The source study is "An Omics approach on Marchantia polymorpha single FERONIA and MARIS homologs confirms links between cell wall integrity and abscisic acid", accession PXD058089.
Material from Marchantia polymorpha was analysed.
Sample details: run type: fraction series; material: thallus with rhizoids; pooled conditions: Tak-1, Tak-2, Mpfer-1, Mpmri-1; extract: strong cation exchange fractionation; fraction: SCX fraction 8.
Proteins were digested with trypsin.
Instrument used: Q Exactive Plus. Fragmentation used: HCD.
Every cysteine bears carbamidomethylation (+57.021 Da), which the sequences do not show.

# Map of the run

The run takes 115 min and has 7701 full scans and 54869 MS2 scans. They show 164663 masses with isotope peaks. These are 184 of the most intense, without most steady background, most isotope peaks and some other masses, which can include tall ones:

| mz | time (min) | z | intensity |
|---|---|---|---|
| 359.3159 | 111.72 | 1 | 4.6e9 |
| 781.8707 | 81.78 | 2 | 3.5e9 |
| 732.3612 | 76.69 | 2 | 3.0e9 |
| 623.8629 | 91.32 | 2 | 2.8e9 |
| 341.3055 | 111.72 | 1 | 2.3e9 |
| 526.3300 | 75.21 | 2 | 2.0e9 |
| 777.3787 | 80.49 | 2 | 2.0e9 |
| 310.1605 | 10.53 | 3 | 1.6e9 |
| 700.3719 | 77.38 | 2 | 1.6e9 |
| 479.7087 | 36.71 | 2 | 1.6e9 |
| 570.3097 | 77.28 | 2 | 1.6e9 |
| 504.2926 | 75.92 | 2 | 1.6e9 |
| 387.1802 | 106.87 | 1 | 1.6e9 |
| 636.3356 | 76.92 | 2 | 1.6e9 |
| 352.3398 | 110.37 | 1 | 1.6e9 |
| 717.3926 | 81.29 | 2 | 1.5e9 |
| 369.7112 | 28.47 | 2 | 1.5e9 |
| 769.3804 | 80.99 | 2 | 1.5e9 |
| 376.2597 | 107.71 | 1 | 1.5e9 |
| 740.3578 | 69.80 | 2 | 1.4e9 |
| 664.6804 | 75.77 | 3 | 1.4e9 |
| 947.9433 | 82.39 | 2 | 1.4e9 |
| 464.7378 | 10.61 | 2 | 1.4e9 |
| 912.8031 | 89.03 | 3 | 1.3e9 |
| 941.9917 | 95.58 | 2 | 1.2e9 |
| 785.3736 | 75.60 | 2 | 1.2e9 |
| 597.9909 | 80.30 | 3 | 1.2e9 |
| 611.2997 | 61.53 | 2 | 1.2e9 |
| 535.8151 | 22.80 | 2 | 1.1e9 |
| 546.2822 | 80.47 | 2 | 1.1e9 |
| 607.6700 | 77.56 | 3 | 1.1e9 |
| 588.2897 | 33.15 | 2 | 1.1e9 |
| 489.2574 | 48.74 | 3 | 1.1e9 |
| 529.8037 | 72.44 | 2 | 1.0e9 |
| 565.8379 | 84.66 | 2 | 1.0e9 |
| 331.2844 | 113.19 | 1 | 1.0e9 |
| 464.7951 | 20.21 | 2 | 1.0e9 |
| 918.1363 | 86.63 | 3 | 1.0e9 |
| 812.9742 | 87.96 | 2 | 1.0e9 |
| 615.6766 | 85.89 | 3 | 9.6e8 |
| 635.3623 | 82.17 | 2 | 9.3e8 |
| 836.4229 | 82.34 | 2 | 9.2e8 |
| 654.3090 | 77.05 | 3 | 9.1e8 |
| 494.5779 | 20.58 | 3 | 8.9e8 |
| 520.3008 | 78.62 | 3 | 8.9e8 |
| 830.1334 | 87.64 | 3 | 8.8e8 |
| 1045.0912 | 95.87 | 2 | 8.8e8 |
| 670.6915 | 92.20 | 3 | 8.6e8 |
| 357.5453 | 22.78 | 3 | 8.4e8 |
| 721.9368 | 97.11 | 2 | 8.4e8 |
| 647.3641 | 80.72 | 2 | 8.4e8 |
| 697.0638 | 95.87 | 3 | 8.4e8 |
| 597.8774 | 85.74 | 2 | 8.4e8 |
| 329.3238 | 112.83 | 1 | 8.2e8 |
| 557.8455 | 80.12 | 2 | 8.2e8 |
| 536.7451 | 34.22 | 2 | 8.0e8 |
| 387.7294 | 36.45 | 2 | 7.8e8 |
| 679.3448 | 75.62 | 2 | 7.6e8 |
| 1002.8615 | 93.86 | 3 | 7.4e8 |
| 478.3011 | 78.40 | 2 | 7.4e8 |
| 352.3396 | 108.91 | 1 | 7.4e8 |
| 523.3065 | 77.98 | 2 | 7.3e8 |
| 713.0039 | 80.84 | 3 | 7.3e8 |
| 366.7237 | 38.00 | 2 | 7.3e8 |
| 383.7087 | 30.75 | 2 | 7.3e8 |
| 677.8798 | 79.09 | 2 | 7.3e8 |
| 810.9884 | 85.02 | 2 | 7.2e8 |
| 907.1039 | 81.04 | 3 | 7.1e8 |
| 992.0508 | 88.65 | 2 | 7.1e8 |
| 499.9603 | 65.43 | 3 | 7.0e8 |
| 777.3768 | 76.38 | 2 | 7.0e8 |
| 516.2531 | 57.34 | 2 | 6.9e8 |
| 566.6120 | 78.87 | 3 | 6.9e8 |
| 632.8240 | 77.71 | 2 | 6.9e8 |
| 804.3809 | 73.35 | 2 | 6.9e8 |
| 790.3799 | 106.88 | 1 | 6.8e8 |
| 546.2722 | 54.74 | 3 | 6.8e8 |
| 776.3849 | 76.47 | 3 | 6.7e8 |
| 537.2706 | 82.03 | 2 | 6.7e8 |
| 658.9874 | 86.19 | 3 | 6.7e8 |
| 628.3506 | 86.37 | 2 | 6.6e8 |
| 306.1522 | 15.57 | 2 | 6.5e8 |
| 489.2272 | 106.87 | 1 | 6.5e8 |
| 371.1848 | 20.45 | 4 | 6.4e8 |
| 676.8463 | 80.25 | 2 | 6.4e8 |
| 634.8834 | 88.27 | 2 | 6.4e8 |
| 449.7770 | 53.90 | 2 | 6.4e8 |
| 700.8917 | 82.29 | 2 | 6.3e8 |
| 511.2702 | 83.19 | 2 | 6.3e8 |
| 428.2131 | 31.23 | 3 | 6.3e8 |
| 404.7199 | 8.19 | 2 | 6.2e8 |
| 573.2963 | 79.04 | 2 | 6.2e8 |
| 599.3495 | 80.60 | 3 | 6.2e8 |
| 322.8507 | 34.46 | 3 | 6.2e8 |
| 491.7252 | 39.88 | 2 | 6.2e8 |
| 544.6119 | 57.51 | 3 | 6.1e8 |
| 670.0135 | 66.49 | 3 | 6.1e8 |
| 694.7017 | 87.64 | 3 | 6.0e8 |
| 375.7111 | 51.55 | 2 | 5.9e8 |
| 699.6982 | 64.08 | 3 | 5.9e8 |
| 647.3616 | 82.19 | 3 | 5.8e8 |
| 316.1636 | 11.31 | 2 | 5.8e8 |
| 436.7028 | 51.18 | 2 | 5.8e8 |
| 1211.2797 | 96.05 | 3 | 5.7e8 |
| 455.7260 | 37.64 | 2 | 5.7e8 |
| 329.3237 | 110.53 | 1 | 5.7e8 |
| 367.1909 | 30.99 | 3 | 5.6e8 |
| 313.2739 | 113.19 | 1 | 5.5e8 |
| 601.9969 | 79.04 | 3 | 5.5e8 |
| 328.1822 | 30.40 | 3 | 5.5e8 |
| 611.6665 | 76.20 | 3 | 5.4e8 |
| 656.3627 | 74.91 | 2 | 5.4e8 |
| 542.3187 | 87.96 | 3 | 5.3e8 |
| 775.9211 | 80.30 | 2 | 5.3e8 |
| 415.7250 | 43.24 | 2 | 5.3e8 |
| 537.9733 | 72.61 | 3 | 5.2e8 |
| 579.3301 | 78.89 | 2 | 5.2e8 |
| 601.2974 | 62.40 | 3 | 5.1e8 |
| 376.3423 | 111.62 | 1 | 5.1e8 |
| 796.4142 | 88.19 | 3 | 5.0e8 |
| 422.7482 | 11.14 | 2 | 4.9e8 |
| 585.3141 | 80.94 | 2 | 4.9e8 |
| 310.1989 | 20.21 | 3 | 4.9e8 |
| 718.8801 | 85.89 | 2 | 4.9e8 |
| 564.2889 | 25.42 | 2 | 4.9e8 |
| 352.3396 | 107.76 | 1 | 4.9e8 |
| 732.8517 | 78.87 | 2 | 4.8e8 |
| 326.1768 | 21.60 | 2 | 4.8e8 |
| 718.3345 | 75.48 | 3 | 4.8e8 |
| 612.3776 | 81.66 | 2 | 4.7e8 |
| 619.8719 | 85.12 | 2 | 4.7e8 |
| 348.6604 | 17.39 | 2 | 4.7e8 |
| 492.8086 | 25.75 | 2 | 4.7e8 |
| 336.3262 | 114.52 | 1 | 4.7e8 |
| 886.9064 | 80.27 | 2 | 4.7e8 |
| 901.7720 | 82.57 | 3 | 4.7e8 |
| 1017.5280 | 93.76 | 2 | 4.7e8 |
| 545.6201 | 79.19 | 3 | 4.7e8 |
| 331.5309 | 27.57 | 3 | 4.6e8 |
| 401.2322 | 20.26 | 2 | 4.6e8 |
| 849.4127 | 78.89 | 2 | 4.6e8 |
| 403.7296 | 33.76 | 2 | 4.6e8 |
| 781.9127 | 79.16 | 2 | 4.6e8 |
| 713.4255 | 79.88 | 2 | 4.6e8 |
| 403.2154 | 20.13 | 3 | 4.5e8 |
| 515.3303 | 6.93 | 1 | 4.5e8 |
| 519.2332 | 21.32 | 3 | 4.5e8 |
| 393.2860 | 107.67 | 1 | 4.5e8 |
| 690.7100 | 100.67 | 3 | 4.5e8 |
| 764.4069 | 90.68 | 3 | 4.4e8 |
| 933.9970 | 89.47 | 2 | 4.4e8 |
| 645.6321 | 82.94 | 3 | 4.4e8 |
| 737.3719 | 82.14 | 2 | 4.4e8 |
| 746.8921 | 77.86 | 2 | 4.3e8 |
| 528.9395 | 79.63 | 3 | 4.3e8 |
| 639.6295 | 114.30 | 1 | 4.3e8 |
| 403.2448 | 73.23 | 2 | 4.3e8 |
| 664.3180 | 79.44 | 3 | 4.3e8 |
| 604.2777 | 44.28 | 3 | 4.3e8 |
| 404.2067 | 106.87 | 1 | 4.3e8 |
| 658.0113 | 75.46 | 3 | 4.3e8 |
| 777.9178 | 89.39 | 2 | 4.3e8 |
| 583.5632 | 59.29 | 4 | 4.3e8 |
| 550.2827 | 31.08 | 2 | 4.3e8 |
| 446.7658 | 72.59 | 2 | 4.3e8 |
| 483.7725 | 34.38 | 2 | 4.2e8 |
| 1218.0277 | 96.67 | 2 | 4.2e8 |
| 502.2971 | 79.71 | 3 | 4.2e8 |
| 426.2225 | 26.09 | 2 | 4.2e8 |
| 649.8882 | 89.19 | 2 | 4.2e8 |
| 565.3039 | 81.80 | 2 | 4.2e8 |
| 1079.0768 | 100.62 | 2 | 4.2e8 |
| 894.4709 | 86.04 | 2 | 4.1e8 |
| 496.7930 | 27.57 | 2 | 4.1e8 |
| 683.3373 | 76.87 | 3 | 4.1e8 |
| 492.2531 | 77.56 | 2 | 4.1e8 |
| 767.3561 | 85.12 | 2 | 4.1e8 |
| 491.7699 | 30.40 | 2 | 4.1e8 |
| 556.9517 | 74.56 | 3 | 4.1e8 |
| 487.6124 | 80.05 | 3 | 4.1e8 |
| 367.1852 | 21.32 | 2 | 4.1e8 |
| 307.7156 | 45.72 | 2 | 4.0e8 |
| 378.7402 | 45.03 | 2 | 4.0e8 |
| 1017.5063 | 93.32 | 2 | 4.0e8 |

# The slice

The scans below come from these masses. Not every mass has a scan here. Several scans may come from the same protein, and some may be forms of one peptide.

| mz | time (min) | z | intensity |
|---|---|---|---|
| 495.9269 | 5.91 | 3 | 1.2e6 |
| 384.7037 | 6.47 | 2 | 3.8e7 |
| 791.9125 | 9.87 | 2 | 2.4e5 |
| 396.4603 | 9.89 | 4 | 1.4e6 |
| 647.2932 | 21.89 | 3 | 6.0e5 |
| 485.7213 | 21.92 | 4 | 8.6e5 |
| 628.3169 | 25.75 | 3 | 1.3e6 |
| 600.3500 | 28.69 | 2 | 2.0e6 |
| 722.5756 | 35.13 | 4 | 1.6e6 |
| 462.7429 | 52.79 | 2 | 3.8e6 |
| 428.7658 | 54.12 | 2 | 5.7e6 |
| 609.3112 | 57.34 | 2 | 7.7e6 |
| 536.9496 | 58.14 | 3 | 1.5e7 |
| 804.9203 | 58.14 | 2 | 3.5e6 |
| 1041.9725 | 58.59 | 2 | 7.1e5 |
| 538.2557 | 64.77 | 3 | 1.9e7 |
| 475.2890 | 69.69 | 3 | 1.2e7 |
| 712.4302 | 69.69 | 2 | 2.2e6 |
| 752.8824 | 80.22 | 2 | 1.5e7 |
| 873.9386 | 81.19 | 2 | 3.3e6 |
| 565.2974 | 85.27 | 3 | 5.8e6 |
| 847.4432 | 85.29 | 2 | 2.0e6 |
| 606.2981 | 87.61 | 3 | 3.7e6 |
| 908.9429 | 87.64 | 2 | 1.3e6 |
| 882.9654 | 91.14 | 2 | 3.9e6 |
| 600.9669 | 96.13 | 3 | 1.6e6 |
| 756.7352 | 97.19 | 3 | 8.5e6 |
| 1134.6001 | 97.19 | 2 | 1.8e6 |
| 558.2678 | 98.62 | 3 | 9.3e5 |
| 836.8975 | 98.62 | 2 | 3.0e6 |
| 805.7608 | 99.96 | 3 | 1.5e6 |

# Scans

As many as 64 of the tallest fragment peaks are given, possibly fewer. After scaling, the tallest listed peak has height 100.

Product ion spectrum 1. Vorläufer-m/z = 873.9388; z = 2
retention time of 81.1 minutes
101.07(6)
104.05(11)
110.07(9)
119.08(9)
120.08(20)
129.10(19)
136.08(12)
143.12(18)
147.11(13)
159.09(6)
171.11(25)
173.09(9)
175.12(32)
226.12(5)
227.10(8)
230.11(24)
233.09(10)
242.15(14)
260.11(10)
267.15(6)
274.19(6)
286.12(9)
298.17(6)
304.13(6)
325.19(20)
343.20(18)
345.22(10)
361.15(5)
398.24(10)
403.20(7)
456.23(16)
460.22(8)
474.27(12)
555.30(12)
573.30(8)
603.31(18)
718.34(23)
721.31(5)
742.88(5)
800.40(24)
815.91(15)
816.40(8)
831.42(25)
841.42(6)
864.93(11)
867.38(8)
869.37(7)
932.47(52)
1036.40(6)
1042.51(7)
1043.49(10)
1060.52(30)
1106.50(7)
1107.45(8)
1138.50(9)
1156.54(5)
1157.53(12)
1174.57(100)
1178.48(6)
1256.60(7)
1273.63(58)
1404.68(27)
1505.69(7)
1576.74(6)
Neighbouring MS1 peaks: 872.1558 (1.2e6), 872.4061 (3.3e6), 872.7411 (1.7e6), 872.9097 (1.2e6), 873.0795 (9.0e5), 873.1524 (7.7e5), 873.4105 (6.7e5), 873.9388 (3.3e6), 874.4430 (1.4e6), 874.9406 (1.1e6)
Labelled peaks:
y1 +R 175.12
y2 +V 274.19
y3 +A 345.22
y4 +E 474.27
y5 +E 603.31
y6 +D 718.34
y7 +L 831.42
y8 +T 932.47
y9 +Q 1060.52
y10 +N 1174.57
y12 +MV 1404.68
b2 +GI 171.11
b3 +A 242.15
b4 +T 343.20
b6 +MV 573.30
y9-H2O 1042.51
y9-NH3 1043.49
y10-NH3 1157.53
b4-H2O 325.19
b5-H2O 456.23
b6-H2O 555.30
a2 143.12
precursor-H2O++ 864.93
int(AT) 173.09
int(QT) 230.11
int(TM) 233.09
int(ATM-H2O) 286.12
int(ATM) 304.13
int(ATMV) 403.20
imm Q 101.07
imm M 104.05
Match: GIATMVNQTLDEEAVR (99%)
Source protein: Translation initiation factor IF-2, chloroplastic (AXG93_2189s1110, A0A176WQT9)

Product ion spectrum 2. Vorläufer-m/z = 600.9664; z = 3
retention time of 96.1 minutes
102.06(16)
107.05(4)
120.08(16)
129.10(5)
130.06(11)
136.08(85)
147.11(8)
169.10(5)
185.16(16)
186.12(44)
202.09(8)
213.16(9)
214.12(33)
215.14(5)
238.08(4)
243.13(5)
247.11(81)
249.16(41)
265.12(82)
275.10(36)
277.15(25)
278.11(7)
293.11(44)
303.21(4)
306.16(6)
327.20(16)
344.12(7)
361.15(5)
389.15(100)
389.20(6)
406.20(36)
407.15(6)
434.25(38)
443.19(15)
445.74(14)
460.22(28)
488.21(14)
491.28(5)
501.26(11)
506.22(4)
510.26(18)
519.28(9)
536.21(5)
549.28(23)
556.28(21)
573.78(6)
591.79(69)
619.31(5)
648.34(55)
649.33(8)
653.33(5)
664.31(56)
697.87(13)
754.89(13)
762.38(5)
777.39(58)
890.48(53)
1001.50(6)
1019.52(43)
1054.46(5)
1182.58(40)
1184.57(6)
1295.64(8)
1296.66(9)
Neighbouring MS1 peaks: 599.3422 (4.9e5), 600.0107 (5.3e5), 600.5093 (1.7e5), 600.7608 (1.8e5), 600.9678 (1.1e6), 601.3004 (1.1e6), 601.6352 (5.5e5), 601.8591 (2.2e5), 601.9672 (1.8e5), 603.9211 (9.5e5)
Labelled peaks:
y1 +K 147.11
y2 +R 303.21
y3 +M 434.25
y4 +D 549.28
y5 +D 664.31
y6 +L 777.39
y6++ 389.20
y7 +L 890.48
y7++ 445.74
y8 +E 1019.52
y8++ 510.26
y9 +Y 1182.58
y9++ 591.79
y10++ +I 648.34
y11++ +V 697.87
y12++ +N 754.89
b2 +EY 293.11
b3 +N 407.15
b4 +V 506.22
b5 +I 619.31
y1-H2O 129.10
y8-H2O 1001.50
y8-H2O++ 501.26
b2-H2O 275.10
b3-H2O 389.15
b4-H2O 488.21
a1 102.06
a2 265.12
int(VI-CO) 185.16
int(NV-CO) 186.12
int(VI) 213.16
int(NV) 214.12
int(EL-CO) 215.14
int(EL) 243.13
int(IY-CO) 249.16
int(IY) 277.15
int(YN) 278.11
int(NVI) 327.20
int(IYE) 406.20
int(IYEL) 519.28
imm Y 136.08
Match: EYNVIYELLDDMRK (99%)
Source protein: Translation initiation factor IF-2, chloroplastic (AXG93_2189s1110, A0A176WQT9)

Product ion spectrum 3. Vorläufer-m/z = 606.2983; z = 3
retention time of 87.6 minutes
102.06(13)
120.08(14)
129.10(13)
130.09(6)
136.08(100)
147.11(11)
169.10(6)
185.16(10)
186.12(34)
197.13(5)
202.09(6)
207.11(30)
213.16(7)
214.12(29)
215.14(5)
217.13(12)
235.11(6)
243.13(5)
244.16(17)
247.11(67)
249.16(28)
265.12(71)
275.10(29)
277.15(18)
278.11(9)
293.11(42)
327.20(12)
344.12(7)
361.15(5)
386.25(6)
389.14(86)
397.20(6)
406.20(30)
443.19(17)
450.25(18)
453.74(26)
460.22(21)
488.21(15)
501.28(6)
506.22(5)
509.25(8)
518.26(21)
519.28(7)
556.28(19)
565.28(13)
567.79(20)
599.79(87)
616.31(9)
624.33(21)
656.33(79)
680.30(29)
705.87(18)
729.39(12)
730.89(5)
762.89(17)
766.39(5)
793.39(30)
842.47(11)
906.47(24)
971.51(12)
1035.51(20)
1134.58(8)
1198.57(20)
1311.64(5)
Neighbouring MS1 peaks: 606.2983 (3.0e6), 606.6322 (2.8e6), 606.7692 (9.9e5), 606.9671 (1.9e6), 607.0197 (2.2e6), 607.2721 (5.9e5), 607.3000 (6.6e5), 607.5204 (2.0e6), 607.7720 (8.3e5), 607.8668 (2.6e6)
Relative to scan 2, the neutral mass is about 16.00 Da heavier. The peaks in common include scan 2's b2, b4 and y1. Moved by the same mass, divided by the ion's charge: that scan's y3 to 450.25, y4 to 565.28, y5 to 680.30, y6 to 793.39, y6++ to 397.20.
Labelled peaks:
y1 +K 147.11
y3 +M[Oxidation]R 450.25
y4 +D 565.28
y5 +D 680.30
y6 +L 793.39
y6++ 397.20
y7 +L 906.47
y7++ 453.74
y8 +E 1035.51
y8++ 518.26
y9 +Y 1198.57
y9++ 599.79
y10++ +I 656.33
y11++ +V 705.87
y12++ +N 762.89
b2 +EY 293.11
b4 +NV 506.22
y1-H2O 129.10
y1-NH3 130.09
y3-CH4SO 386.25
y4-CH4SO 501.28
y5-CH4SO 616.31
y6-CH4SO 729.39
y7-CH4SO 842.47
y8-CH4SO 971.51
y8-H2O++ 509.25
y9-CH4SO 1134.58
y9-CH4SO++ 567.79
y10-CH4SO++ 624.33
y12-CH4SO++ 730.89
b2-H2O 275.10
b3-H2O 389.14
b4-H2O 488.21
a1 102.06
a2 265.12
int(VI-CO) 185.16
int(NV-CO) 186.12
int(VI) 213.16
int(NV) 214.12
int(EL-CO) 215.14
int(EL) 243.13
int(IY-CO) 249.16
int(IY) 277.15
int(YN) 278.11
int(NVI) 327.20
int(IYE) 406.20
int(IYEL) 519.28
imm Y 136.08
Match: EYNVIYELLDDM[Oxidation]RK (99%)
Source protein: Translation initiation factor IF-2, chloroplastic (AXG93_2189s1110, A0A176WQT9)

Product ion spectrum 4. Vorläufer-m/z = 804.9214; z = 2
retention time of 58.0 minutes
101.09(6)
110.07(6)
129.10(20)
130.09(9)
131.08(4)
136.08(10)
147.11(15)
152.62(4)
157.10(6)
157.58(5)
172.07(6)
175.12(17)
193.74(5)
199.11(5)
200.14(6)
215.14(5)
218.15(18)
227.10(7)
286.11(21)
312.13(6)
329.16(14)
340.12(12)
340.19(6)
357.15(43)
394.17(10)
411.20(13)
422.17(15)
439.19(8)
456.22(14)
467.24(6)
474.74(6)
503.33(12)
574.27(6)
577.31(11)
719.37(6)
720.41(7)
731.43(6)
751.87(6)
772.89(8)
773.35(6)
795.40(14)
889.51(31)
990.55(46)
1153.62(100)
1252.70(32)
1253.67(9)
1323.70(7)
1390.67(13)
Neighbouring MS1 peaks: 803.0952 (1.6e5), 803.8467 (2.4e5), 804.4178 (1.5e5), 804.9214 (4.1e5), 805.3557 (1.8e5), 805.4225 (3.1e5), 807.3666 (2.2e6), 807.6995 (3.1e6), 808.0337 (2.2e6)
Labelled peaks:
y1 +R 175.12
y4 +SLK 503.33
y6 +LD 731.43
y8 +GT 889.51
y9 +T 990.55
y10 +Y 1153.62
y10++ 577.31
y11 +V 1252.70
b2 +GN 172.07
b3 +N 286.11
b4 +A 357.15
b5 +V 456.22
b4-NH3 340.12
b5-NH3 439.19
a4 329.16
int(TL) 215.14
imm Y 136.08
Match: GNNAVYTGTLDSLKR (99%)
Source protein: Translation initiation factor IF-2, chloroplastic (AXG93_2189s1110, A0A176WQT9)

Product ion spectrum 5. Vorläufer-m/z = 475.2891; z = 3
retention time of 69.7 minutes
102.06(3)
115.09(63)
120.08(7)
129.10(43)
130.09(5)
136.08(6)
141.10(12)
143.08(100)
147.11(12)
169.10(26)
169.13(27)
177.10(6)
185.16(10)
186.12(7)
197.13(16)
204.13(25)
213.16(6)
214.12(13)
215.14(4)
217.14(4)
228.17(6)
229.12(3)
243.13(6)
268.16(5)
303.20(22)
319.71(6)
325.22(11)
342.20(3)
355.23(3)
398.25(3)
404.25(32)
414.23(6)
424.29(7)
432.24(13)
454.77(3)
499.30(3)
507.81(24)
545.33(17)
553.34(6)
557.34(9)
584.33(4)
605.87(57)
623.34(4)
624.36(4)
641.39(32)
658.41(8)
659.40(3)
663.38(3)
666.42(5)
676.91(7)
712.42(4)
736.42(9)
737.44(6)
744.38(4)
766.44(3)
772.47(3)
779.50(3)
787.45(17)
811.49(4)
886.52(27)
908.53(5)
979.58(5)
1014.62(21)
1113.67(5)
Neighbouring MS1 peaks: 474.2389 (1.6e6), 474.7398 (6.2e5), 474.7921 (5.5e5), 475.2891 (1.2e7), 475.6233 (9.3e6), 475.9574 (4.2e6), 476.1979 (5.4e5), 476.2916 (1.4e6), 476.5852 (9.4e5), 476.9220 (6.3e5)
Labelled peaks:
y1 +K 147.11
y2 +G 204.13
y3 +V 303.20
y4 +E 432.24
y5 +L 545.33
y6 +I 658.41
y7 +E 787.45
y8 +V 886.52
y9 +K 1014.62
y9++ 507.81
y10++ +V 557.34
y11++ +P 605.87
y11+++ 404.25
y12++ +A 641.39
y13++ +A 676.91
b2 +AA 143.08
b3 +A 214.12
b8 766.44
y1-H2O 129.10
y1-NH3 130.09
y4-H2O 414.23
y9-NH3++ 499.30
a2 115.09
a3 186.12
int(AP-CO) 141.10
int(AP) 169.10
int(PV-CO) 169.13
int(PV) 197.13
int(EI-CO) 215.14
int(VK) 228.17
int(VE) 229.12
int(EI) 243.13
int(APV) 268.16
int(PVK) 325.22
int(VEI) 342.20
int(PVKV) 424.29
int(PVKVE) 553.34
int(PVKVEI) 666.42
imm E 102.06
Match: AAAPVKVEILEVGK (99%)
Source protein: Translation initiation factor IF-2, chloroplastic (AXG93_2189s1110, A0A176WQT9)

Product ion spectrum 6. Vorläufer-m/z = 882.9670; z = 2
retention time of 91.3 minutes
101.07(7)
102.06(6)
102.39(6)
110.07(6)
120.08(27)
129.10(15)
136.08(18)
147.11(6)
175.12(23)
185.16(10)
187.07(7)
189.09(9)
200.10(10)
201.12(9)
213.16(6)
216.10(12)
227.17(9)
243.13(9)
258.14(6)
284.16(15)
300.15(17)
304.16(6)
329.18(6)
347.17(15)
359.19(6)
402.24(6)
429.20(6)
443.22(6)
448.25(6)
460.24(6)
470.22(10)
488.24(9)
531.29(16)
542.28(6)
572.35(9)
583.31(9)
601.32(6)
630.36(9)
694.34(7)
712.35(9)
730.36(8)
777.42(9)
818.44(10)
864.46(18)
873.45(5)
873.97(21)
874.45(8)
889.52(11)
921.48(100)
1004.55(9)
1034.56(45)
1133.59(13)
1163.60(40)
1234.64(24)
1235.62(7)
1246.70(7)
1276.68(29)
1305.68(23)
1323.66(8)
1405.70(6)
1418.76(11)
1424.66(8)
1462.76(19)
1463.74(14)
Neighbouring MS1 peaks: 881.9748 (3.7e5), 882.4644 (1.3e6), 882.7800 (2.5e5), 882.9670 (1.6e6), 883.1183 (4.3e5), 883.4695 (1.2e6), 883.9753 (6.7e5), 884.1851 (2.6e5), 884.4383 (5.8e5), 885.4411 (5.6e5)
Labelled peaks:
y1 +R 175.12
y3 +VQ 402.24
y5 +GL 572.35
y8 +GFL 889.52
y9 +D 1004.55
y10 +E 1133.59
y11 +T 1234.64
y12 +A 1305.68
y13 +L 1418.76
b2 +QA 200.10
b3 +F 347.17
b5 +LA 531.29
b14 1462.76
b4-NH3 443.22
a1 101.07
precursor-H2O++ 873.97
precursor-NH3++ 874.45
imm E 102.06
imm F 120.08
Match: QAFLATEDGFLGLVQR (99%)
Source protein: protein-serine/threonine phosphatase (Mp_7g10100, A0AAF6BY00)
Probable second peptide in the scan: TSLGELEIGSFVNLER, 2+, precursor 882.46. Ions: b2 189.09, y2 304.16, b4 359.19, b5 488.24, b6 601.32, y5 630.36, b7 730.36, y6 777.42, y7 864.46, y8 921.48, y9 1034.56, y10 1163.60, y11 1276.68

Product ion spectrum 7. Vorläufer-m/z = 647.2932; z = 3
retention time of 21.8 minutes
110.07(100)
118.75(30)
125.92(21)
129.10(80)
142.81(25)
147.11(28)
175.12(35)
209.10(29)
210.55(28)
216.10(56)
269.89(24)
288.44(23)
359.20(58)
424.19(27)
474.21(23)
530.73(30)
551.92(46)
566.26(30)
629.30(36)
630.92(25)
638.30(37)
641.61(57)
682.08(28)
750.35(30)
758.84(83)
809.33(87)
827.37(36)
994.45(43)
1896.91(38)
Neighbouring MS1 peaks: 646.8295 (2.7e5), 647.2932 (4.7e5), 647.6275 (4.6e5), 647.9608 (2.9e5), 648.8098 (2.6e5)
Labelled peaks:
y1 +R 175.12
y3 +SP 359.20
y7 809.33
y9++ +NH 530.73
y15++ 758.84
y16++ +H 827.37
b2 +SQ 216.10
b4 +AH 424.19
b11 994.45
b12++ +H 566.26
precursor-NH3+++ 641.61
int(AH) 209.10
imm H 110.07
Match: SQAHGATAGVNHGDYDSPR (90%)
Source protein: Uncharacterized protein (AXG93_891s1090, A0A176VM21)

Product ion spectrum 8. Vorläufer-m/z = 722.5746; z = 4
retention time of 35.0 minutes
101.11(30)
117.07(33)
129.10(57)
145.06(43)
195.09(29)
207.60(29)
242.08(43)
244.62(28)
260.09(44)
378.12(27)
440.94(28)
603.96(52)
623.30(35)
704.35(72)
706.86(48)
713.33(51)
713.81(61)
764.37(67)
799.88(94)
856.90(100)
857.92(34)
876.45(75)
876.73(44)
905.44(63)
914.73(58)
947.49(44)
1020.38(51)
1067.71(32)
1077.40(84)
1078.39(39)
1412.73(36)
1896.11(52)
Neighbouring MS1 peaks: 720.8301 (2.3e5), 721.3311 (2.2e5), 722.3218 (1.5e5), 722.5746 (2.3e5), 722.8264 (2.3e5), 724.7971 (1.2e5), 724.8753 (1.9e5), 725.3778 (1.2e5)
Labelled peaks:
y7 876.45
y8 +A 947.49
y12 1412.73
y12++ 706.86
y13++ +D 764.37
y14++ +A 799.88
y15++ +N 856.90
y16++ +P 905.44
y16+++ 603.96
y25+++ 914.73
b2 +GS 145.06
b3 +D 260.09
b10 1020.38
b11 +G 1077.40
y1-H2O 129.10
b3-H2O 242.08
a2 117.07
Match: GSDADRDTSDGPNADSSYKAPYRPSEK at M+1 (90%)
Source protein: Translation initiation factor IF-2, chloroplastic (AXG93_2189s1110, A0A176WQT9)

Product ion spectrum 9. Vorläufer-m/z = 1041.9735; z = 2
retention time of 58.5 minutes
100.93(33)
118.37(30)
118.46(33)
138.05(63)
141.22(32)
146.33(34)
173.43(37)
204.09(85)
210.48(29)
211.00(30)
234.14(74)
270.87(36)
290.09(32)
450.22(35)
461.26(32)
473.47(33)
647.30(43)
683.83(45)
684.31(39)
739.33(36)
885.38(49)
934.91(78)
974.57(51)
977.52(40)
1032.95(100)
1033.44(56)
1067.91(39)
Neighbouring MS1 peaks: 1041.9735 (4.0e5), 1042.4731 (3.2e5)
Labelled peaks: no assignments
Match: no confident match

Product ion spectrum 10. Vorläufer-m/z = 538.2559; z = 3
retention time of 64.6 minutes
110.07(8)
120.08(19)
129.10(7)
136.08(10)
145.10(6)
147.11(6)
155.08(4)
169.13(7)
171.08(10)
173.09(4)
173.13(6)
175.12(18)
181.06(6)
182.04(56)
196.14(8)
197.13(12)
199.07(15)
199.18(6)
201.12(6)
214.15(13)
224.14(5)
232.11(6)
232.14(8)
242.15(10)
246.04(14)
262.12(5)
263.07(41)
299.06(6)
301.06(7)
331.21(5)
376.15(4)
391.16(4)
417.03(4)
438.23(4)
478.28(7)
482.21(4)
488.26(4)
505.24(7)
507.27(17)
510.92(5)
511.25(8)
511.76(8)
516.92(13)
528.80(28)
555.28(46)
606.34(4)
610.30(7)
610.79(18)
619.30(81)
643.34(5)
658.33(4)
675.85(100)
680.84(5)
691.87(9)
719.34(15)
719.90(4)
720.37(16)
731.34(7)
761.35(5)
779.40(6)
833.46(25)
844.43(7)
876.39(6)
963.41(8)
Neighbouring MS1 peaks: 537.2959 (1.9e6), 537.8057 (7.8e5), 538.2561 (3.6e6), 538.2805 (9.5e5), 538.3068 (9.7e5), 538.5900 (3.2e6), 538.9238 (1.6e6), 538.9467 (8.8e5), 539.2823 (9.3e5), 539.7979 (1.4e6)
Labelled peaks:
y1 +R 175.12
y4 +ANF 507.27
y6 +PD 719.34
y7++ +R 438.23
y8++ +F 511.76
y9++ +S 555.28
y10++ +Q 619.30
y11++ +I 675.85
b2 +DM[Oxidation] 263.07
b3 +I 376.15
y10-H2O++ 610.30
y10-NH3++ 610.79
b2-CH4SO 199.07
precursor-CH4SO+++ 516.92
int(IQ-CO) 214.15
int(IQ) 242.15
int(NF) 262.12
imm F 120.08
Match: DM[Oxidation]IQSFRPDANFR (99%)
Source protein: Translation initiation factor IF-2, chloroplastic (AXG93_2189s1110, A0A176WQT9)

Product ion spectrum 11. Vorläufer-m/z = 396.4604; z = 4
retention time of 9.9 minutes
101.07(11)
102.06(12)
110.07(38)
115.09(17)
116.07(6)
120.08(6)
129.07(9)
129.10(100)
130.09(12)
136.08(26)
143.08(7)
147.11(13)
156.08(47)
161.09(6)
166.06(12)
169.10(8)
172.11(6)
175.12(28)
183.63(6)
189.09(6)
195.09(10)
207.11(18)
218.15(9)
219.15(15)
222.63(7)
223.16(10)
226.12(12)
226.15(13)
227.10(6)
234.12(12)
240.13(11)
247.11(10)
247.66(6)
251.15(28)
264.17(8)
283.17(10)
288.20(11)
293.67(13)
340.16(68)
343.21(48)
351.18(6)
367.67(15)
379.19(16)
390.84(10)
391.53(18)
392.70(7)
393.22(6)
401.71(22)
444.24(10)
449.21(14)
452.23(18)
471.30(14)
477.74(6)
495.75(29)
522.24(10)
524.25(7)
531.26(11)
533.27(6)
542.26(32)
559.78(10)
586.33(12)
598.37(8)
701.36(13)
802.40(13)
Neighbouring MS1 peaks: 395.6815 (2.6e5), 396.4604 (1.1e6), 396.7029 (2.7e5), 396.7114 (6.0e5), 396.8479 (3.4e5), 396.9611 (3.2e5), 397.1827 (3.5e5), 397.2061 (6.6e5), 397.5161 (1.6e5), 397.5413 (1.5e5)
Labelled peaks:
y1 +R 175.12
y3 +PA 343.21
y3++ 172.11
y4 +K 471.30
y5 +D 586.33
y5++ 293.67
y6 +D 701.36
y6++ 351.18
y7 +T 802.40
y7++ 401.71
y8++ +T 452.23
y9++ +S 495.75
y10++ +A 531.26
y11++ +G 559.78
b2 +PK 226.15
y7-H2O++ 392.70
int(PAA) 240.13
Match: PKPAAGASTTDDKPAR (99%)
Source protein: Translation initiation factor IF-2, chloroplastic (AXG93_2189s1110, A0A176WQT9)

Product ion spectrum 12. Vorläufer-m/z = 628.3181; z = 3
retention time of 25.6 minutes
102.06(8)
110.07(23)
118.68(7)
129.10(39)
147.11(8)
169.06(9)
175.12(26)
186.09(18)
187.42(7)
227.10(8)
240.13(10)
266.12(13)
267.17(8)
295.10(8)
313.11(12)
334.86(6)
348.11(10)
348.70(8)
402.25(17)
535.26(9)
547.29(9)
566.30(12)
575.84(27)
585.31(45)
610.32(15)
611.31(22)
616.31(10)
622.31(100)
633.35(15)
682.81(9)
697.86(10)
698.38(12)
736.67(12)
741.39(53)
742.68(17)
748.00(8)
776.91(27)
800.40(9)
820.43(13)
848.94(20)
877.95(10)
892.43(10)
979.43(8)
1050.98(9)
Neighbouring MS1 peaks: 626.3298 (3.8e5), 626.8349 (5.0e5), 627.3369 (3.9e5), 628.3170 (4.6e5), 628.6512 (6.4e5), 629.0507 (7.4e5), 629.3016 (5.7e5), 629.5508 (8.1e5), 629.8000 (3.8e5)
Labelled peaks:
y1 +R 175.12
y5 585.31
y10++ 575.84
y11++ +D 633.35
y13++ +SE 741.39
y14++ +A 776.91
y15++ +S 820.43
y15+++ 547.29
y16++ +G 848.94
b2-H2O 169.06
b4-H2O 313.11
a1 102.06
precursor-H2O+++ 622.31
Match: EGGSASEDKRPAIPAQNR (90%)
Source protein: Uncharacterized protein (AXG93_891s1090, A0A176VM21)

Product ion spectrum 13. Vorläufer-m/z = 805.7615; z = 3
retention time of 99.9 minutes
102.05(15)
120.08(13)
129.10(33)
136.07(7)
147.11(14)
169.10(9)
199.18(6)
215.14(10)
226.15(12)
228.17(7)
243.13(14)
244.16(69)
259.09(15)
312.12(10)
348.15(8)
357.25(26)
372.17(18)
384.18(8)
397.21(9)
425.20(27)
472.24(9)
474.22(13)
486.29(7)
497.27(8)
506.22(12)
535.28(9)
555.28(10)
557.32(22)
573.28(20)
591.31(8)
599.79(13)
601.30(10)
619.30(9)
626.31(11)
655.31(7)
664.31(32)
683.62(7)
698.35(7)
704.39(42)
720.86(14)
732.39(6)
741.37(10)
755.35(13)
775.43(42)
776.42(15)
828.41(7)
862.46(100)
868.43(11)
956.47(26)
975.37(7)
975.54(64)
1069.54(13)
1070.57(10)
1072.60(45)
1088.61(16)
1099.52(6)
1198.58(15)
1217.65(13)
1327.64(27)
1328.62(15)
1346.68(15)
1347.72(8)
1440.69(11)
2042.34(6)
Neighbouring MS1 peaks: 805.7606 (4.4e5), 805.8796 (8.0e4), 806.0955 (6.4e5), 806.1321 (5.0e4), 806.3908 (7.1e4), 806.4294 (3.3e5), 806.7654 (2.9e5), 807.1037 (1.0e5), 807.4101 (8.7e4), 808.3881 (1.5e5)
Labelled peaks:
y1 +K 147.11
y2 +P 244.16
y3 +L 357.25
y4 +E 486.29
y5 +A 557.32
y6 +F 704.39
y7 +A 775.43
y8 +S 862.46
y9 +L 975.54
y10 +I 1088.61
y11 +E 1217.65
b2 +VK 228.17
b4 +ED 472.24
b5 +T 573.28
b7 +PA 741.37
b8 +S 828.41
b9 +Q 956.47
b10 +I 1069.54
b10++ 535.28
b11 +E 1198.58
b11++ 599.79
b12 +E 1327.64
b12++ 664.31
b13 +I 1440.69
b13++ 720.86
y1-H2O 129.10
y2-H2O 226.15
b5-H2O 555.28
b12-H2O++ 655.31
int(PA) 169.10
int(IE-CO) 215.14
int(IE) 243.13
int(EE) 259.09
int(FAE) 348.15
int(IEE) 372.17
int(PASQ) 384.18
int(KEDT) 474.22
int(PASQI) 497.27
int(PASQIE) 626.31
imm E 102.05
imm F 120.08
Match: VKEDTPASQIEEILSAFAELPK (99%)
Source protein: Stress-response A/B barrel domain-containing protein (AXG93_2931s1700, A0A176VXP8)

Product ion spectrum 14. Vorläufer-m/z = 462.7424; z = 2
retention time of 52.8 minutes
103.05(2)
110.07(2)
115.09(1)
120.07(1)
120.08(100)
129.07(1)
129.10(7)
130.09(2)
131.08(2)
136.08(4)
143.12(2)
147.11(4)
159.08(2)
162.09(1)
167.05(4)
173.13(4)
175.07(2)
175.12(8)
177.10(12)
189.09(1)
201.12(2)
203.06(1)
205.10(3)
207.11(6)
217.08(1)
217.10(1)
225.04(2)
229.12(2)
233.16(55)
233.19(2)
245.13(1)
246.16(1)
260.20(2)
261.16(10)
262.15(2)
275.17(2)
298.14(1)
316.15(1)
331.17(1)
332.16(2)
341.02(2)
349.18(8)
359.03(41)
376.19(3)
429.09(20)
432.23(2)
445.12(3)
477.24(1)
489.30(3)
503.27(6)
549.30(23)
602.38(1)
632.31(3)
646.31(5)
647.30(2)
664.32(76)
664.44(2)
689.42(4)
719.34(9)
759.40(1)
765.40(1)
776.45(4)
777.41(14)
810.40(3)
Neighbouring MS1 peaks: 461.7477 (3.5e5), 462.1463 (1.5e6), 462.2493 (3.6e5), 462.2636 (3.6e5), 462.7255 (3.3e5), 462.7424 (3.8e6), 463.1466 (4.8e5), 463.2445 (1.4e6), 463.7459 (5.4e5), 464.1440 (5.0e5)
Labelled peaks:
y1 +R 175.12
y2 +S 262.15
y3 +S 349.18
y5 +SL 549.30
y6 +D 664.32
y7 +L 777.41
b2 +FL 261.16
b3 +D 376.19
y2-NH3 245.13
y3-H2O 331.17
y3-NH3 332.16
y6-H2O 646.31
y6-NH3 647.30
y7-H2O 759.40
a2 233.16
int(SL-CO) 173.13
int(SS) 175.07
int(SL) 201.12
int(DS) 203.06
int(LD) 229.12
int(LDS-H2O) 298.14
int(LDS) 316.15
imm F 120.08
Match: FLDSLSSR (99%)
Source protein: ELYS-like domain-containing protein (AXG93_411s1160, A0A176VFS3)

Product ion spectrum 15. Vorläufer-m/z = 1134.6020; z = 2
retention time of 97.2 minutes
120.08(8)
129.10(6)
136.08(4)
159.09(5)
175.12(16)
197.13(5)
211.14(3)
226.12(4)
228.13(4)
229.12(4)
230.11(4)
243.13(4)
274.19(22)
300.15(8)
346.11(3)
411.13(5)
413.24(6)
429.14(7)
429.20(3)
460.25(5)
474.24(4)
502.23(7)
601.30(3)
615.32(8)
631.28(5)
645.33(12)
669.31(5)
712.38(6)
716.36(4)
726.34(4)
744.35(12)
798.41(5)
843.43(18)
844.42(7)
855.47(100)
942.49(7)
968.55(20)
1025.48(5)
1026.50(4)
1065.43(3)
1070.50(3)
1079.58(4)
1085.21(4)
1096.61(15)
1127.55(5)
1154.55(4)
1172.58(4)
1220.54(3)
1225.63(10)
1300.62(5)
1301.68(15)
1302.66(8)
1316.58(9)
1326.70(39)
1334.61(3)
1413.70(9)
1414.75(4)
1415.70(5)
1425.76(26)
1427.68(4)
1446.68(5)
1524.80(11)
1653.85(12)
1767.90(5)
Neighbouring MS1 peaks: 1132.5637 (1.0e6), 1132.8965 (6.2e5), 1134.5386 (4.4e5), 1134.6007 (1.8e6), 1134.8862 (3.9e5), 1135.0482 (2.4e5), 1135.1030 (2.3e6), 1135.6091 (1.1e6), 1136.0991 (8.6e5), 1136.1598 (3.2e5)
Labelled peaks:
y1 +R 175.12
y2 +V 274.19
y4 +AD 460.25
y6 +GQ 645.33
y8 +PI 855.47
y9 +I 968.55
y10 +Q 1096.61
y12 +TE 1326.70
y13 +V 1425.76
y15 +EV 1653.85
b5 502.23
b6 +L 615.32
b7 +E 744.35
b8 +V 843.43
b9 +V 942.49
b11 +TE 1172.58
y10-NH3 1079.58
b7-H2O 726.34
a5 474.24
a7 716.36
int(IP) 211.14
int(EV) 229.12
int(LE) 243.13
int(EGL) 300.15
int(EGLL) 413.24
Match: AMEGLLEVVTEQIPIGQADVR (99%)
Source protein: Translation initiation factor IF-2, chloroplastic (AXG93_2189s1110, A0A176WQT9)

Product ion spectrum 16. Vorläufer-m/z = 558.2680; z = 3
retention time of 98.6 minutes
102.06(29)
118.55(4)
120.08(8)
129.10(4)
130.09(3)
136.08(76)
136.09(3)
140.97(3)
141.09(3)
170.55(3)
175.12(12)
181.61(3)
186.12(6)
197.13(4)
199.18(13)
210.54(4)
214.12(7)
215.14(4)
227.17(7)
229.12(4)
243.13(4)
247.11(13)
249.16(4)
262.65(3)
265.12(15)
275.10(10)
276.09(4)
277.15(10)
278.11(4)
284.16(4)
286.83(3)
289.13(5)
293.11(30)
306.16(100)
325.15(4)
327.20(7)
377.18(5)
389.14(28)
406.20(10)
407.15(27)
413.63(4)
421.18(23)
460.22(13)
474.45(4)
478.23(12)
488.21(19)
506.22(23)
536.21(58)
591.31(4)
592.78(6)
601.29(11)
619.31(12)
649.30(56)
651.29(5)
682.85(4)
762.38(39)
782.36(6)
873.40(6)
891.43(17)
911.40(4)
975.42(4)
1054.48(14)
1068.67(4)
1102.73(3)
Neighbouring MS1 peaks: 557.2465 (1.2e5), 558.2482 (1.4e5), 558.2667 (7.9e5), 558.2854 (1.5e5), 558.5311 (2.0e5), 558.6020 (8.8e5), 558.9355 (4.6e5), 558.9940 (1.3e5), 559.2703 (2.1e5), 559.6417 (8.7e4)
Compared with scan 2, this peptide measures about 128.10 Da lighter. The peaks in common include scan 2's b2, b3, b4 and b5. Shifted by that mass: that scan's y2 to 175.12 (y1 here), y3 to 306.16 (y2 here), y4 to 421.18 (y3 here), y5 to 536.21 (y4 here), y6 to 649.30 (y5 here).
Labelled peaks:
y1 +R 175.12
y2 +M 306.16
y3 +D 421.18
y4 +D 536.21
y5 +L 649.30
y5++ 325.15
y6 +L 762.38
y7 +E 891.43
y8 +Y 1054.48
b2 +EY 293.11
b3 +N 407.15
b4 +V 506.22
b5 +I 619.31
b7 +YE 911.40
y2-NH3 289.13
y7-H2O 873.40
b2-H2O 275.10
b3-H2O 389.14
b4-H2O 488.21
b5-H2O 601.29
a1 102.06
a2 265.12
a4 478.23
a5 591.31
int(NV-CO) 186.12
int(LL-CO) 199.18
int(NV) 214.12
int(EL-CO) 215.14
int(LL) 227.17
int(LD) 229.12
int(EL) 243.13
int(IY-CO) 249.16
int(IY) 277.15
int(YN) 278.11
int(NVI) 327.20
int(YNV) 377.18
int(IYE) 406.20
imm Y 136.08
Match: EYNVIYELLDDMR (99%)
Source protein: Translation initiation factor IF-2, chloroplastic (AXG93_2189s1110, A0A176WQT9)

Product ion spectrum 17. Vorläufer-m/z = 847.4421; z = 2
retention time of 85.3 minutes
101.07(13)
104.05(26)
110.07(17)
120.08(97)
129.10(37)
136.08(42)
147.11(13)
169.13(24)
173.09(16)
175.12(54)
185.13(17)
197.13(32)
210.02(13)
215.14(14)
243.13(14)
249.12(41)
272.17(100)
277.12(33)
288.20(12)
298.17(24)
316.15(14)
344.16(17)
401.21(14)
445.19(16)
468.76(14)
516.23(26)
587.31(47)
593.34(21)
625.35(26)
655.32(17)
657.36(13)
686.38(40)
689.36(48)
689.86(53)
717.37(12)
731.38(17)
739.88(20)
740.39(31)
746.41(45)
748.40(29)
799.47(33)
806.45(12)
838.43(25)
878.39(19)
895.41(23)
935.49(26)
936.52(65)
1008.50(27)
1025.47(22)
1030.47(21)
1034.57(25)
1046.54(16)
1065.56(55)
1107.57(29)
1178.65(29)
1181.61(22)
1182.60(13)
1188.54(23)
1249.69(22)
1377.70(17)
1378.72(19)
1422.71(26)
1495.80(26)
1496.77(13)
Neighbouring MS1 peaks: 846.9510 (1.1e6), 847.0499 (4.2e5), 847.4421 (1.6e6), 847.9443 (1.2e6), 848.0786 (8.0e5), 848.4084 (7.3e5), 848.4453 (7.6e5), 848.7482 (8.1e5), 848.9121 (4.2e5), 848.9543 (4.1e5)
Labelled peaks:
y1 +R 175.12
y2 +P 272.17
y3 +E 401.21
y5 +SV 587.31
y6 +V 686.38
y7 +L 799.47
y8 +H 936.52
y8++ 468.76
y9 +E 1065.56
y10 +L 1178.65
y11 +A 1249.69
y11++ 625.35
y12 +E 1378.72
y12++ 689.86
y13++ +L 746.41
b3 +SDL 316.15
b4 +E 445.19
b5 +A 516.23
b8 +LEH 895.41
b9 +L 1008.50
b10 +V 1107.57
b13 +SVE 1422.71
precursor-H2O++ 838.43
int(AL) 185.13
int(LE-CO) 215.14
int(LE) 243.13
imm H 110.07
Match: SDLEALEHLVSVEPR (99%)
Source protein: ELYS-like domain-containing protein (AXG93_411s1160, A0A176VFS3)

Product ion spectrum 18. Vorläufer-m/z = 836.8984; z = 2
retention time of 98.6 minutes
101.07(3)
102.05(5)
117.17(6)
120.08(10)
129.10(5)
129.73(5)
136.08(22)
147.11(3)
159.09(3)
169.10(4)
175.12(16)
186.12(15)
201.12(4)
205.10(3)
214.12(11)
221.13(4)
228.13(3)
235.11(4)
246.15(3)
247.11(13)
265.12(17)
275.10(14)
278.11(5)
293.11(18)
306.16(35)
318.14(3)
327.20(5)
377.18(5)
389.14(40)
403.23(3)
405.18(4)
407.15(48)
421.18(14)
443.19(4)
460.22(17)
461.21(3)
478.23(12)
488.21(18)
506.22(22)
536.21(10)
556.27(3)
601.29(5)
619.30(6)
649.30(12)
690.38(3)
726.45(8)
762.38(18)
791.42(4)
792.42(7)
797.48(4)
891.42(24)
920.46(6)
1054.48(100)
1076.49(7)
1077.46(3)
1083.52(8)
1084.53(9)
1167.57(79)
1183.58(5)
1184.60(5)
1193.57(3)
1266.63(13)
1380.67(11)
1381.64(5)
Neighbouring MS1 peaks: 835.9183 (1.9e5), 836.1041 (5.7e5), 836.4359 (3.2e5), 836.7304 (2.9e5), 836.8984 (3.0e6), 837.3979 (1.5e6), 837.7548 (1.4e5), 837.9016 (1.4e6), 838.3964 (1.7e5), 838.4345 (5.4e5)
Same neutral mass as scan 16, at another charge and at about the same time. Recurring here: scan 16's y1, y2, y3, y4, y5, y6, y7 and y8.
Labelled peaks:
y1 +R 175.12
y2 +M 306.16
y3 +D 421.18
y4 +D 536.21
y5 +L 649.30
y6 +L 762.38
y7 +E 891.42
y8 +Y 1054.48
y9 +I 1167.57
y10 +V 1266.63
y11 +N 1380.67
b2 +EY 293.11
b3 +N 407.15
b4 +V 506.22
b5 +I 619.30
b2-H2O 275.10
b3-H2O 389.14
b4-H2O 488.21
b5-H2O 601.29
a1 102.05
a2 265.12
a4 478.23
int(NV-CO) 186.12
int(NV) 214.12
int(YN) 278.11
int(NVI) 327.20
int(YNV) 377.18
imm Y 136.08
Match: EYNVIYELLDDMR (99%)
Source protein: Translation initiation factor IF-2, chloroplastic (AXG93_2189s1110, A0A176WQT9)

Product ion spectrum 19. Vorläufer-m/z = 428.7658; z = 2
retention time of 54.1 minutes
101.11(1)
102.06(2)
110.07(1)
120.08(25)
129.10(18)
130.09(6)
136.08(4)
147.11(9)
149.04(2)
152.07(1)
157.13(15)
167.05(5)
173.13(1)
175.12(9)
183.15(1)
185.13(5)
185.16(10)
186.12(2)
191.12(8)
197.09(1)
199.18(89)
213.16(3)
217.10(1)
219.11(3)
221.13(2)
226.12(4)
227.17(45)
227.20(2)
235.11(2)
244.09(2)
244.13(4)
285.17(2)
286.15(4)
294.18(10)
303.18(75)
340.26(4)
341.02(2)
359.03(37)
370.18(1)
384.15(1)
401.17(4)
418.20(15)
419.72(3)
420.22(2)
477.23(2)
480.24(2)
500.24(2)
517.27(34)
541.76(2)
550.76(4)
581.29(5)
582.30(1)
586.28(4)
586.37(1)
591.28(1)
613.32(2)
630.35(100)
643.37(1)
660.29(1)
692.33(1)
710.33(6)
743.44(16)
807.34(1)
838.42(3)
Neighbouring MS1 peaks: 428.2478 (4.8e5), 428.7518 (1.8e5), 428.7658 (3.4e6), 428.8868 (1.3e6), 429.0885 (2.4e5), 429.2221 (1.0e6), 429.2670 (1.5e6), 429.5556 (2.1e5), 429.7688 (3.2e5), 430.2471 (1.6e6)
Labelled peaks:
y1 +R 175.12
y2 +Q 303.18
y3 +D 418.20
y4 +V 517.27
y5 +L 630.35
y6 +L 743.44
b2 +LL 227.17
b3 +L 340.26
y2-H2O 285.17
y2-NH3 286.15
y3-NH3 401.17
y4-NH3 500.24
y5-NH3 613.32
a2 199.18
int(LV-CO) 185.16
int(LV) 213.16
int(DQ) 244.09
Match: LLLVDQR (99%)
Source protein: t-SNARE coiled-coil homology domain-containing protein (AXG93_3437s1120, A0A176W087)

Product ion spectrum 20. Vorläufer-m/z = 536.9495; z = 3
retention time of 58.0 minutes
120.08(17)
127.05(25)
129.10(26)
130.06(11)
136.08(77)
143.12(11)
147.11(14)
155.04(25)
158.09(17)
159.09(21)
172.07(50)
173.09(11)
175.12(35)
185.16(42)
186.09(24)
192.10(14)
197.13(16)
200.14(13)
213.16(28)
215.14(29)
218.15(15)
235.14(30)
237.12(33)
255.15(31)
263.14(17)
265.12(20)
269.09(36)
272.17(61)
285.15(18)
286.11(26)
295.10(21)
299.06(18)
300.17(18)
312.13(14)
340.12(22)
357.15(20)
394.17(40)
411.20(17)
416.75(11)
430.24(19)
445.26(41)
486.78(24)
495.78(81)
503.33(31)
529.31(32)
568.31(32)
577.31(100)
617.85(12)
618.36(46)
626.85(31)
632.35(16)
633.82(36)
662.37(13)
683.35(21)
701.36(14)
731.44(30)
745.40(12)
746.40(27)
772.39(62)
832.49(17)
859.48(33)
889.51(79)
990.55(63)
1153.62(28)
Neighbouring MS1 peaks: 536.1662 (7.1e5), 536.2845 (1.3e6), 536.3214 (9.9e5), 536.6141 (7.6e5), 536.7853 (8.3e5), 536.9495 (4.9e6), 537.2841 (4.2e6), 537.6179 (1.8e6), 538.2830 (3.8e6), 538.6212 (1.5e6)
Same neutral mass as scan 4, at another charge and at about the same time. The peaks in common include scan 4's b4, y1, y4, y6, y8, y9, y10 and y10++.
Labelled peaks:
y1 +R 175.12
y4 +SLK 503.33
y5 +D 618.36
y6 +L 731.44
y7 +T 832.49
y7++ 416.75
y8 +G 889.51
y8++ 445.26
y9 +T 990.55
y9++ 495.78
y10 +Y 1153.62
y10++ 577.31
y11++ +V 626.85
y12++ +A 662.37
b2 +GN 172.07
b3 +N 286.11
b4 +A 357.15
y1-NH3 158.09
y9-H2O++ 486.78
y10-H2O++ 568.31
y11-H2O++ 617.85
b2-NH3 155.04
b3-NH3 269.09
b4-NH3 340.12
int(NA) 186.09
int(TL-H2O) 197.13
int(TL) 215.14
int(VY-CO) 235.14
int(YT-CO) 237.12
int(VY) 263.14
int(YT) 265.12
int(NAV) 285.15
imm Y 136.08
Match: GNNAVYTGTLDSLKR (99%)
Source protein: Translation initiation factor IF-2, chloroplastic (AXG93_2189s1110, A0A176WQT9)

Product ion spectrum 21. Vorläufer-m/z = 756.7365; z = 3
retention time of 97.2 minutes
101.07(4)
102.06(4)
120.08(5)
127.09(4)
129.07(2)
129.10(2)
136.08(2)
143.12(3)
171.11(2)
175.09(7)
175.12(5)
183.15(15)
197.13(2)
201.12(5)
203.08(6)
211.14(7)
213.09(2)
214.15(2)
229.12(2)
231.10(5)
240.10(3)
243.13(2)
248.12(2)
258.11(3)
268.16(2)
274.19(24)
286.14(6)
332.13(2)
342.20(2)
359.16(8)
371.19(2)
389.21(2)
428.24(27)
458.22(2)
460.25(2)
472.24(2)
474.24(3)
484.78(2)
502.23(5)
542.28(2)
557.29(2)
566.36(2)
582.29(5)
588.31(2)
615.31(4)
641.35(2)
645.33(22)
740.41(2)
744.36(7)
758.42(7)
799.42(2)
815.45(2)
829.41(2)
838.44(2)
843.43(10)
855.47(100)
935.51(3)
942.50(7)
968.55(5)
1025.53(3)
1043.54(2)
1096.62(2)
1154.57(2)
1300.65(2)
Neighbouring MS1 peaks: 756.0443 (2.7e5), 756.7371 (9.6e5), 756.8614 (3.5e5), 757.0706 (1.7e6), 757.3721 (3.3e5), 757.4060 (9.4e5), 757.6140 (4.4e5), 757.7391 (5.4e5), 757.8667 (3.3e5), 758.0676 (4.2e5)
The same neutral mass as scan 15, at another charge and at about the same time. The peaks in common include scan 15's b9, y1, y2, y4, y6, y8, y9 and y10.
Labelled peaks:
y1 +R 175.12
y2 +V 274.19
y3 +D 389.21
y4 +A 460.25
y5 +Q 588.31
y6 +G 645.33
y7 +I 758.42
y8 +P 855.47
y8++ 428.24
y9 +I 968.55
y9++ 484.78
y10 +Q 1096.62
b2 +AM 203.08
b3 +E 332.13
b5 +GL 502.23
b6 +L 615.31
b7 +E 744.36
b8 +V 843.43
b9 +V 942.50
b10 +T 1043.54
b12 +EQ 1300.65
y8-NH3 838.44
b10-H2O 1025.53
b11-H2O 1154.57
a2 175.09
a5 474.24
int(GL-CO) 143.12
int(GL) 171.11
int(IP-CO) 183.15
int(VT) 201.12
int(IP) 211.14
int(TE-H2O) 213.09
int(EV) 229.12
int(TE) 231.10
int(EQ-H2O) 240.10
int(LE) 243.13
int(EQ) 258.11
int(PIG) 268.16
int(ADV) 286.14
int(LEV) 342.20
int(TEQ) 359.16
int(EQI) 371.19
int(VTEQ) 458.22
int(TEQI) 472.24
int(PIGQAD) 582.29
imm Q 101.07
imm E 102.06
Match: AMEGLLEVVTEQIPIGQADVR (99%)
Source protein: Translation initiation factor IF-2, chloroplastic (AXG93_2189s1110, A0A176WQT9)

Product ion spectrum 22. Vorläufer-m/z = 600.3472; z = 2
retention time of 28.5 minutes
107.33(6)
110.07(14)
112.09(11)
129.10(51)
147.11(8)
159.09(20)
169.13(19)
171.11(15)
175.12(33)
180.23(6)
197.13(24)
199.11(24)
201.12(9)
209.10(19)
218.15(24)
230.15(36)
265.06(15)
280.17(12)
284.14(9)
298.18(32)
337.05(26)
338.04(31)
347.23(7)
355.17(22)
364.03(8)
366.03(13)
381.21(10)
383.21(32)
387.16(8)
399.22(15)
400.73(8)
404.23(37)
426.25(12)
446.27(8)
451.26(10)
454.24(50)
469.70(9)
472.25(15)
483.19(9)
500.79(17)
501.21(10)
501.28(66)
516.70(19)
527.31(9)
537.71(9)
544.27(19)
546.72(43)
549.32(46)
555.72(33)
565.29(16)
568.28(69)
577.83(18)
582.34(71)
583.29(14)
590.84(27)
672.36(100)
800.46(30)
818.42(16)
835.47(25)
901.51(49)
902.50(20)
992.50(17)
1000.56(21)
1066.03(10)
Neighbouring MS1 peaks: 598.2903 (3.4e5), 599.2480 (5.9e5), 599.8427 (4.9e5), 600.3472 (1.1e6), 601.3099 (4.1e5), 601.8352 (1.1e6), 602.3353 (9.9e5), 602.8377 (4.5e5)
Labelled peaks:
y1 +R 175.12
y4 +SAL 446.27
y6 +PE 672.36
y7 +K 800.46
y7++ 400.73
y8 +T 901.51
y8++ 451.26
y9 +V 1000.56
y9++ 500.79
y10++ +P 549.32
b2 +TP 199.11
b3 +V 298.18
b4 +T 399.22
b5 +K 527.31
b3-H2O 280.17
b4-H2O 381.21
a2 171.11
precursor-H2O++ 590.84
imm R-NH3 112.09
Match: TPVTKPESALR at M+1 (99%)
Source protein: ELYS-like domain-containing protein (AXG93_411s1160, A0A176VFS3)

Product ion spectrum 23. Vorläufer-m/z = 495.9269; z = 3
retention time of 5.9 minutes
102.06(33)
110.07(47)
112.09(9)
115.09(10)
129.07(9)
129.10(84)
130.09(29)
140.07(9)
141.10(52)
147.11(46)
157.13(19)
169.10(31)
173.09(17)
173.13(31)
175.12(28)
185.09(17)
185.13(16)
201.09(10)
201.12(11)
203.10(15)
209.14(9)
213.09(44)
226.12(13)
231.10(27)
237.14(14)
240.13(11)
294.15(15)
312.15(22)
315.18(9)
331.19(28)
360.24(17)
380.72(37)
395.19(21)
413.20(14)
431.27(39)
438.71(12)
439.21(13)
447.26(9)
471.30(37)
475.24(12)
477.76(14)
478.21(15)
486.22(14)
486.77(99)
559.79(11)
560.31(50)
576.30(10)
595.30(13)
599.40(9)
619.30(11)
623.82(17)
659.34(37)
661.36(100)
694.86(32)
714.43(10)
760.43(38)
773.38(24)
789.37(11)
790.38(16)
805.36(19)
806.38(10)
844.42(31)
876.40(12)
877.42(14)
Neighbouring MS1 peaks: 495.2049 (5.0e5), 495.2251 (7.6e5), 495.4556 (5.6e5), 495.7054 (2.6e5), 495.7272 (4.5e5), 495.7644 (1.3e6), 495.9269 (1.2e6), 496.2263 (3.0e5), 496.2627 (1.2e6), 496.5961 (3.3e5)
Labelled peaks:
y1 +K 147.11
y4 +PAR 471.30
y5 +K 599.40
y6 +D 714.43
y10++ 559.79
y12++ +GA 623.82
y13++ +A 659.34
y14++ +A 694.86
b2 +PA 169.10
b3 +A 240.13
y1-H2O 129.10
y1-NH3 130.09
a2 141.10
imm R-NH3 112.09
Match: PAAGASTTDDKPARK (99%)
Source protein: Translation initiation factor IF-2, chloroplastic (AXG93_2189s1110, A0A176WQT9)

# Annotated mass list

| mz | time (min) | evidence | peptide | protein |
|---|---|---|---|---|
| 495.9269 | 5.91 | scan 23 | PAAGASTTDDKPARK | Translation initiation factor IF-2, chloroplastic (A0A176WQT9) |
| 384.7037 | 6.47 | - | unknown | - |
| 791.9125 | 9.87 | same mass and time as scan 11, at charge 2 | PKPAAGASTTDDKPAR | Translation initiation factor IF-2, chloroplastic (A0A176WQT9) |
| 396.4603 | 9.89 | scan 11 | PKPAAGASTTDDKPAR | Translation initiation factor IF-2, chloroplastic (A0A176WQT9) |
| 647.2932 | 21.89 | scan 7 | SQAHGATAGVNHGDYDSPR | Uncharacterized protein (A0A176VM21) |
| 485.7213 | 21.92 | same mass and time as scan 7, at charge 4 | SQAHGATAGVNHGDYDSPR | Uncharacterized protein (A0A176VM21) |
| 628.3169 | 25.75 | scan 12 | EGGSASEDKRPAIPAQNR | Uncharacterized protein (A0A176VM21) |
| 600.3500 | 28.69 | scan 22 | TPVTKPESALR at M+1 | ELYS-like domain-containing protein (A0A176VFS3) |
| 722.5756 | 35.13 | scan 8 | GSDADRDTSDGPNADSSYKAPYRPSEK at M+1 | Translation initiation factor IF-2, chloroplastic (A0A176WQT9) |
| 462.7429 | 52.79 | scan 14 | FLDSLSSR | ELYS-like domain-containing protein (A0A176VFS3) |
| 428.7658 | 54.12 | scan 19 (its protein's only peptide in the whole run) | LLLVDQR | t-SNARE coiled-coil homology domain-containing protein (A0A176W087) (rests on one peptide) |
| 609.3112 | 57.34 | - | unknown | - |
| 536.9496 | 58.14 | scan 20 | GNNAVYTGTLDSLKR | Translation initiation factor IF-2, chloroplastic (A0A176WQT9) |
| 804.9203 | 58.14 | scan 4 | GNNAVYTGTLDSLKR | Translation initiation factor IF-2, chloroplastic (A0A176WQT9) |
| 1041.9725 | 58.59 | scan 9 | unknown | - |
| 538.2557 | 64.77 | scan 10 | DM[Oxidation]IQSFRPDANFR | Translation initiation factor IF-2, chloroplastic (A0A176WQT9) |
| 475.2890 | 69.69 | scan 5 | AAAPVKVEILEVGK | Translation initiation factor IF-2, chloroplastic (A0A176WQT9) |
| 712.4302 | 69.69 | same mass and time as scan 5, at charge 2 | AAAPVKVEILEVGK | Translation initiation factor IF-2, chloroplastic (A0A176WQT9) |
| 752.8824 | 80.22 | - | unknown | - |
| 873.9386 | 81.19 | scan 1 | GIATMVNQTLDEEAVR | Translation initiation factor IF-2, chloroplastic (A0A176WQT9) |
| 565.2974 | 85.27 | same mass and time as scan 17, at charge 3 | SDLEALEHLVSVEPR | ELYS-like domain-containing protein (A0A176VFS3) |
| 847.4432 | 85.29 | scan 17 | SDLEALEHLVSVEPR | ELYS-like domain-containing protein (A0A176VFS3) |
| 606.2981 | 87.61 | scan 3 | EYNVIYELLDDM[Oxidation]RK | Translation initiation factor IF-2, chloroplastic (A0A176WQT9) |
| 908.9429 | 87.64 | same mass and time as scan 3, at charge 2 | EYNVIYELLDDM[Oxidation]RK | Translation initiation factor IF-2, chloroplastic (A0A176WQT9) |
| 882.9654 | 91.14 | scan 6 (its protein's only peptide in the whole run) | QAFLATEDGFLGLVQR | protein-serine/threonine phosphatase (A0AAF6BY00) (rests on one peptide) |
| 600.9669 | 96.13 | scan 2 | EYNVIYELLDDMRK | Translation initiation factor IF-2, chloroplastic (A0A176WQT9) |
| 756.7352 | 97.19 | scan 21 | AMEGLLEVVTEQIPIGQADVR | Translation initiation factor IF-2, chloroplastic (A0A176WQT9) |
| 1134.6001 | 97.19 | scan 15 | AMEGLLEVVTEQIPIGQADVR | Translation initiation factor IF-2, chloroplastic (A0A176WQT9) |
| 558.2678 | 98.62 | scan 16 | EYNVIYELLDDMR | Translation initiation factor IF-2, chloroplastic (A0A176WQT9) |
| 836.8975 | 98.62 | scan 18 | EYNVIYELLDDMR | Translation initiation factor IF-2, chloroplastic (A0A176WQT9) |
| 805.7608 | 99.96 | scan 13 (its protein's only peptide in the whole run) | VKEDTPASQIEEILSAFAELPK | Stress-response A/B barrel domain-containing protein (A0A176VXP8) (rests on one peptide) |

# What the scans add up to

- Scans 1, 2, 3, 4, 5, 8, 10, 11, 15, 16, 18, 20, 21 and 23: 10 peptides of Translation initiation factor IF-2, chloroplastic (AXG93_2189s1110, A0A176WQT9). These scans cover residues 209-235, 317-329, 339-355, 459-472, 499-514, 943-977 and 1008-1022 of its 1081 residues.
- Scans 7 and 12: 2 peptides of Uncharacterized protein (AXG93_891s1090, A0A176VM21). These scans cover residues 100-118 and 608-625 of its 864 residues.
- Scans 14, 17 and 22: 3 peptides of ELYS-like domain-containing protein (AXG93_411s1160, A0A176VFS3). These scans cover residues 59-73, 125-135 and 308-315 of its 781 residues.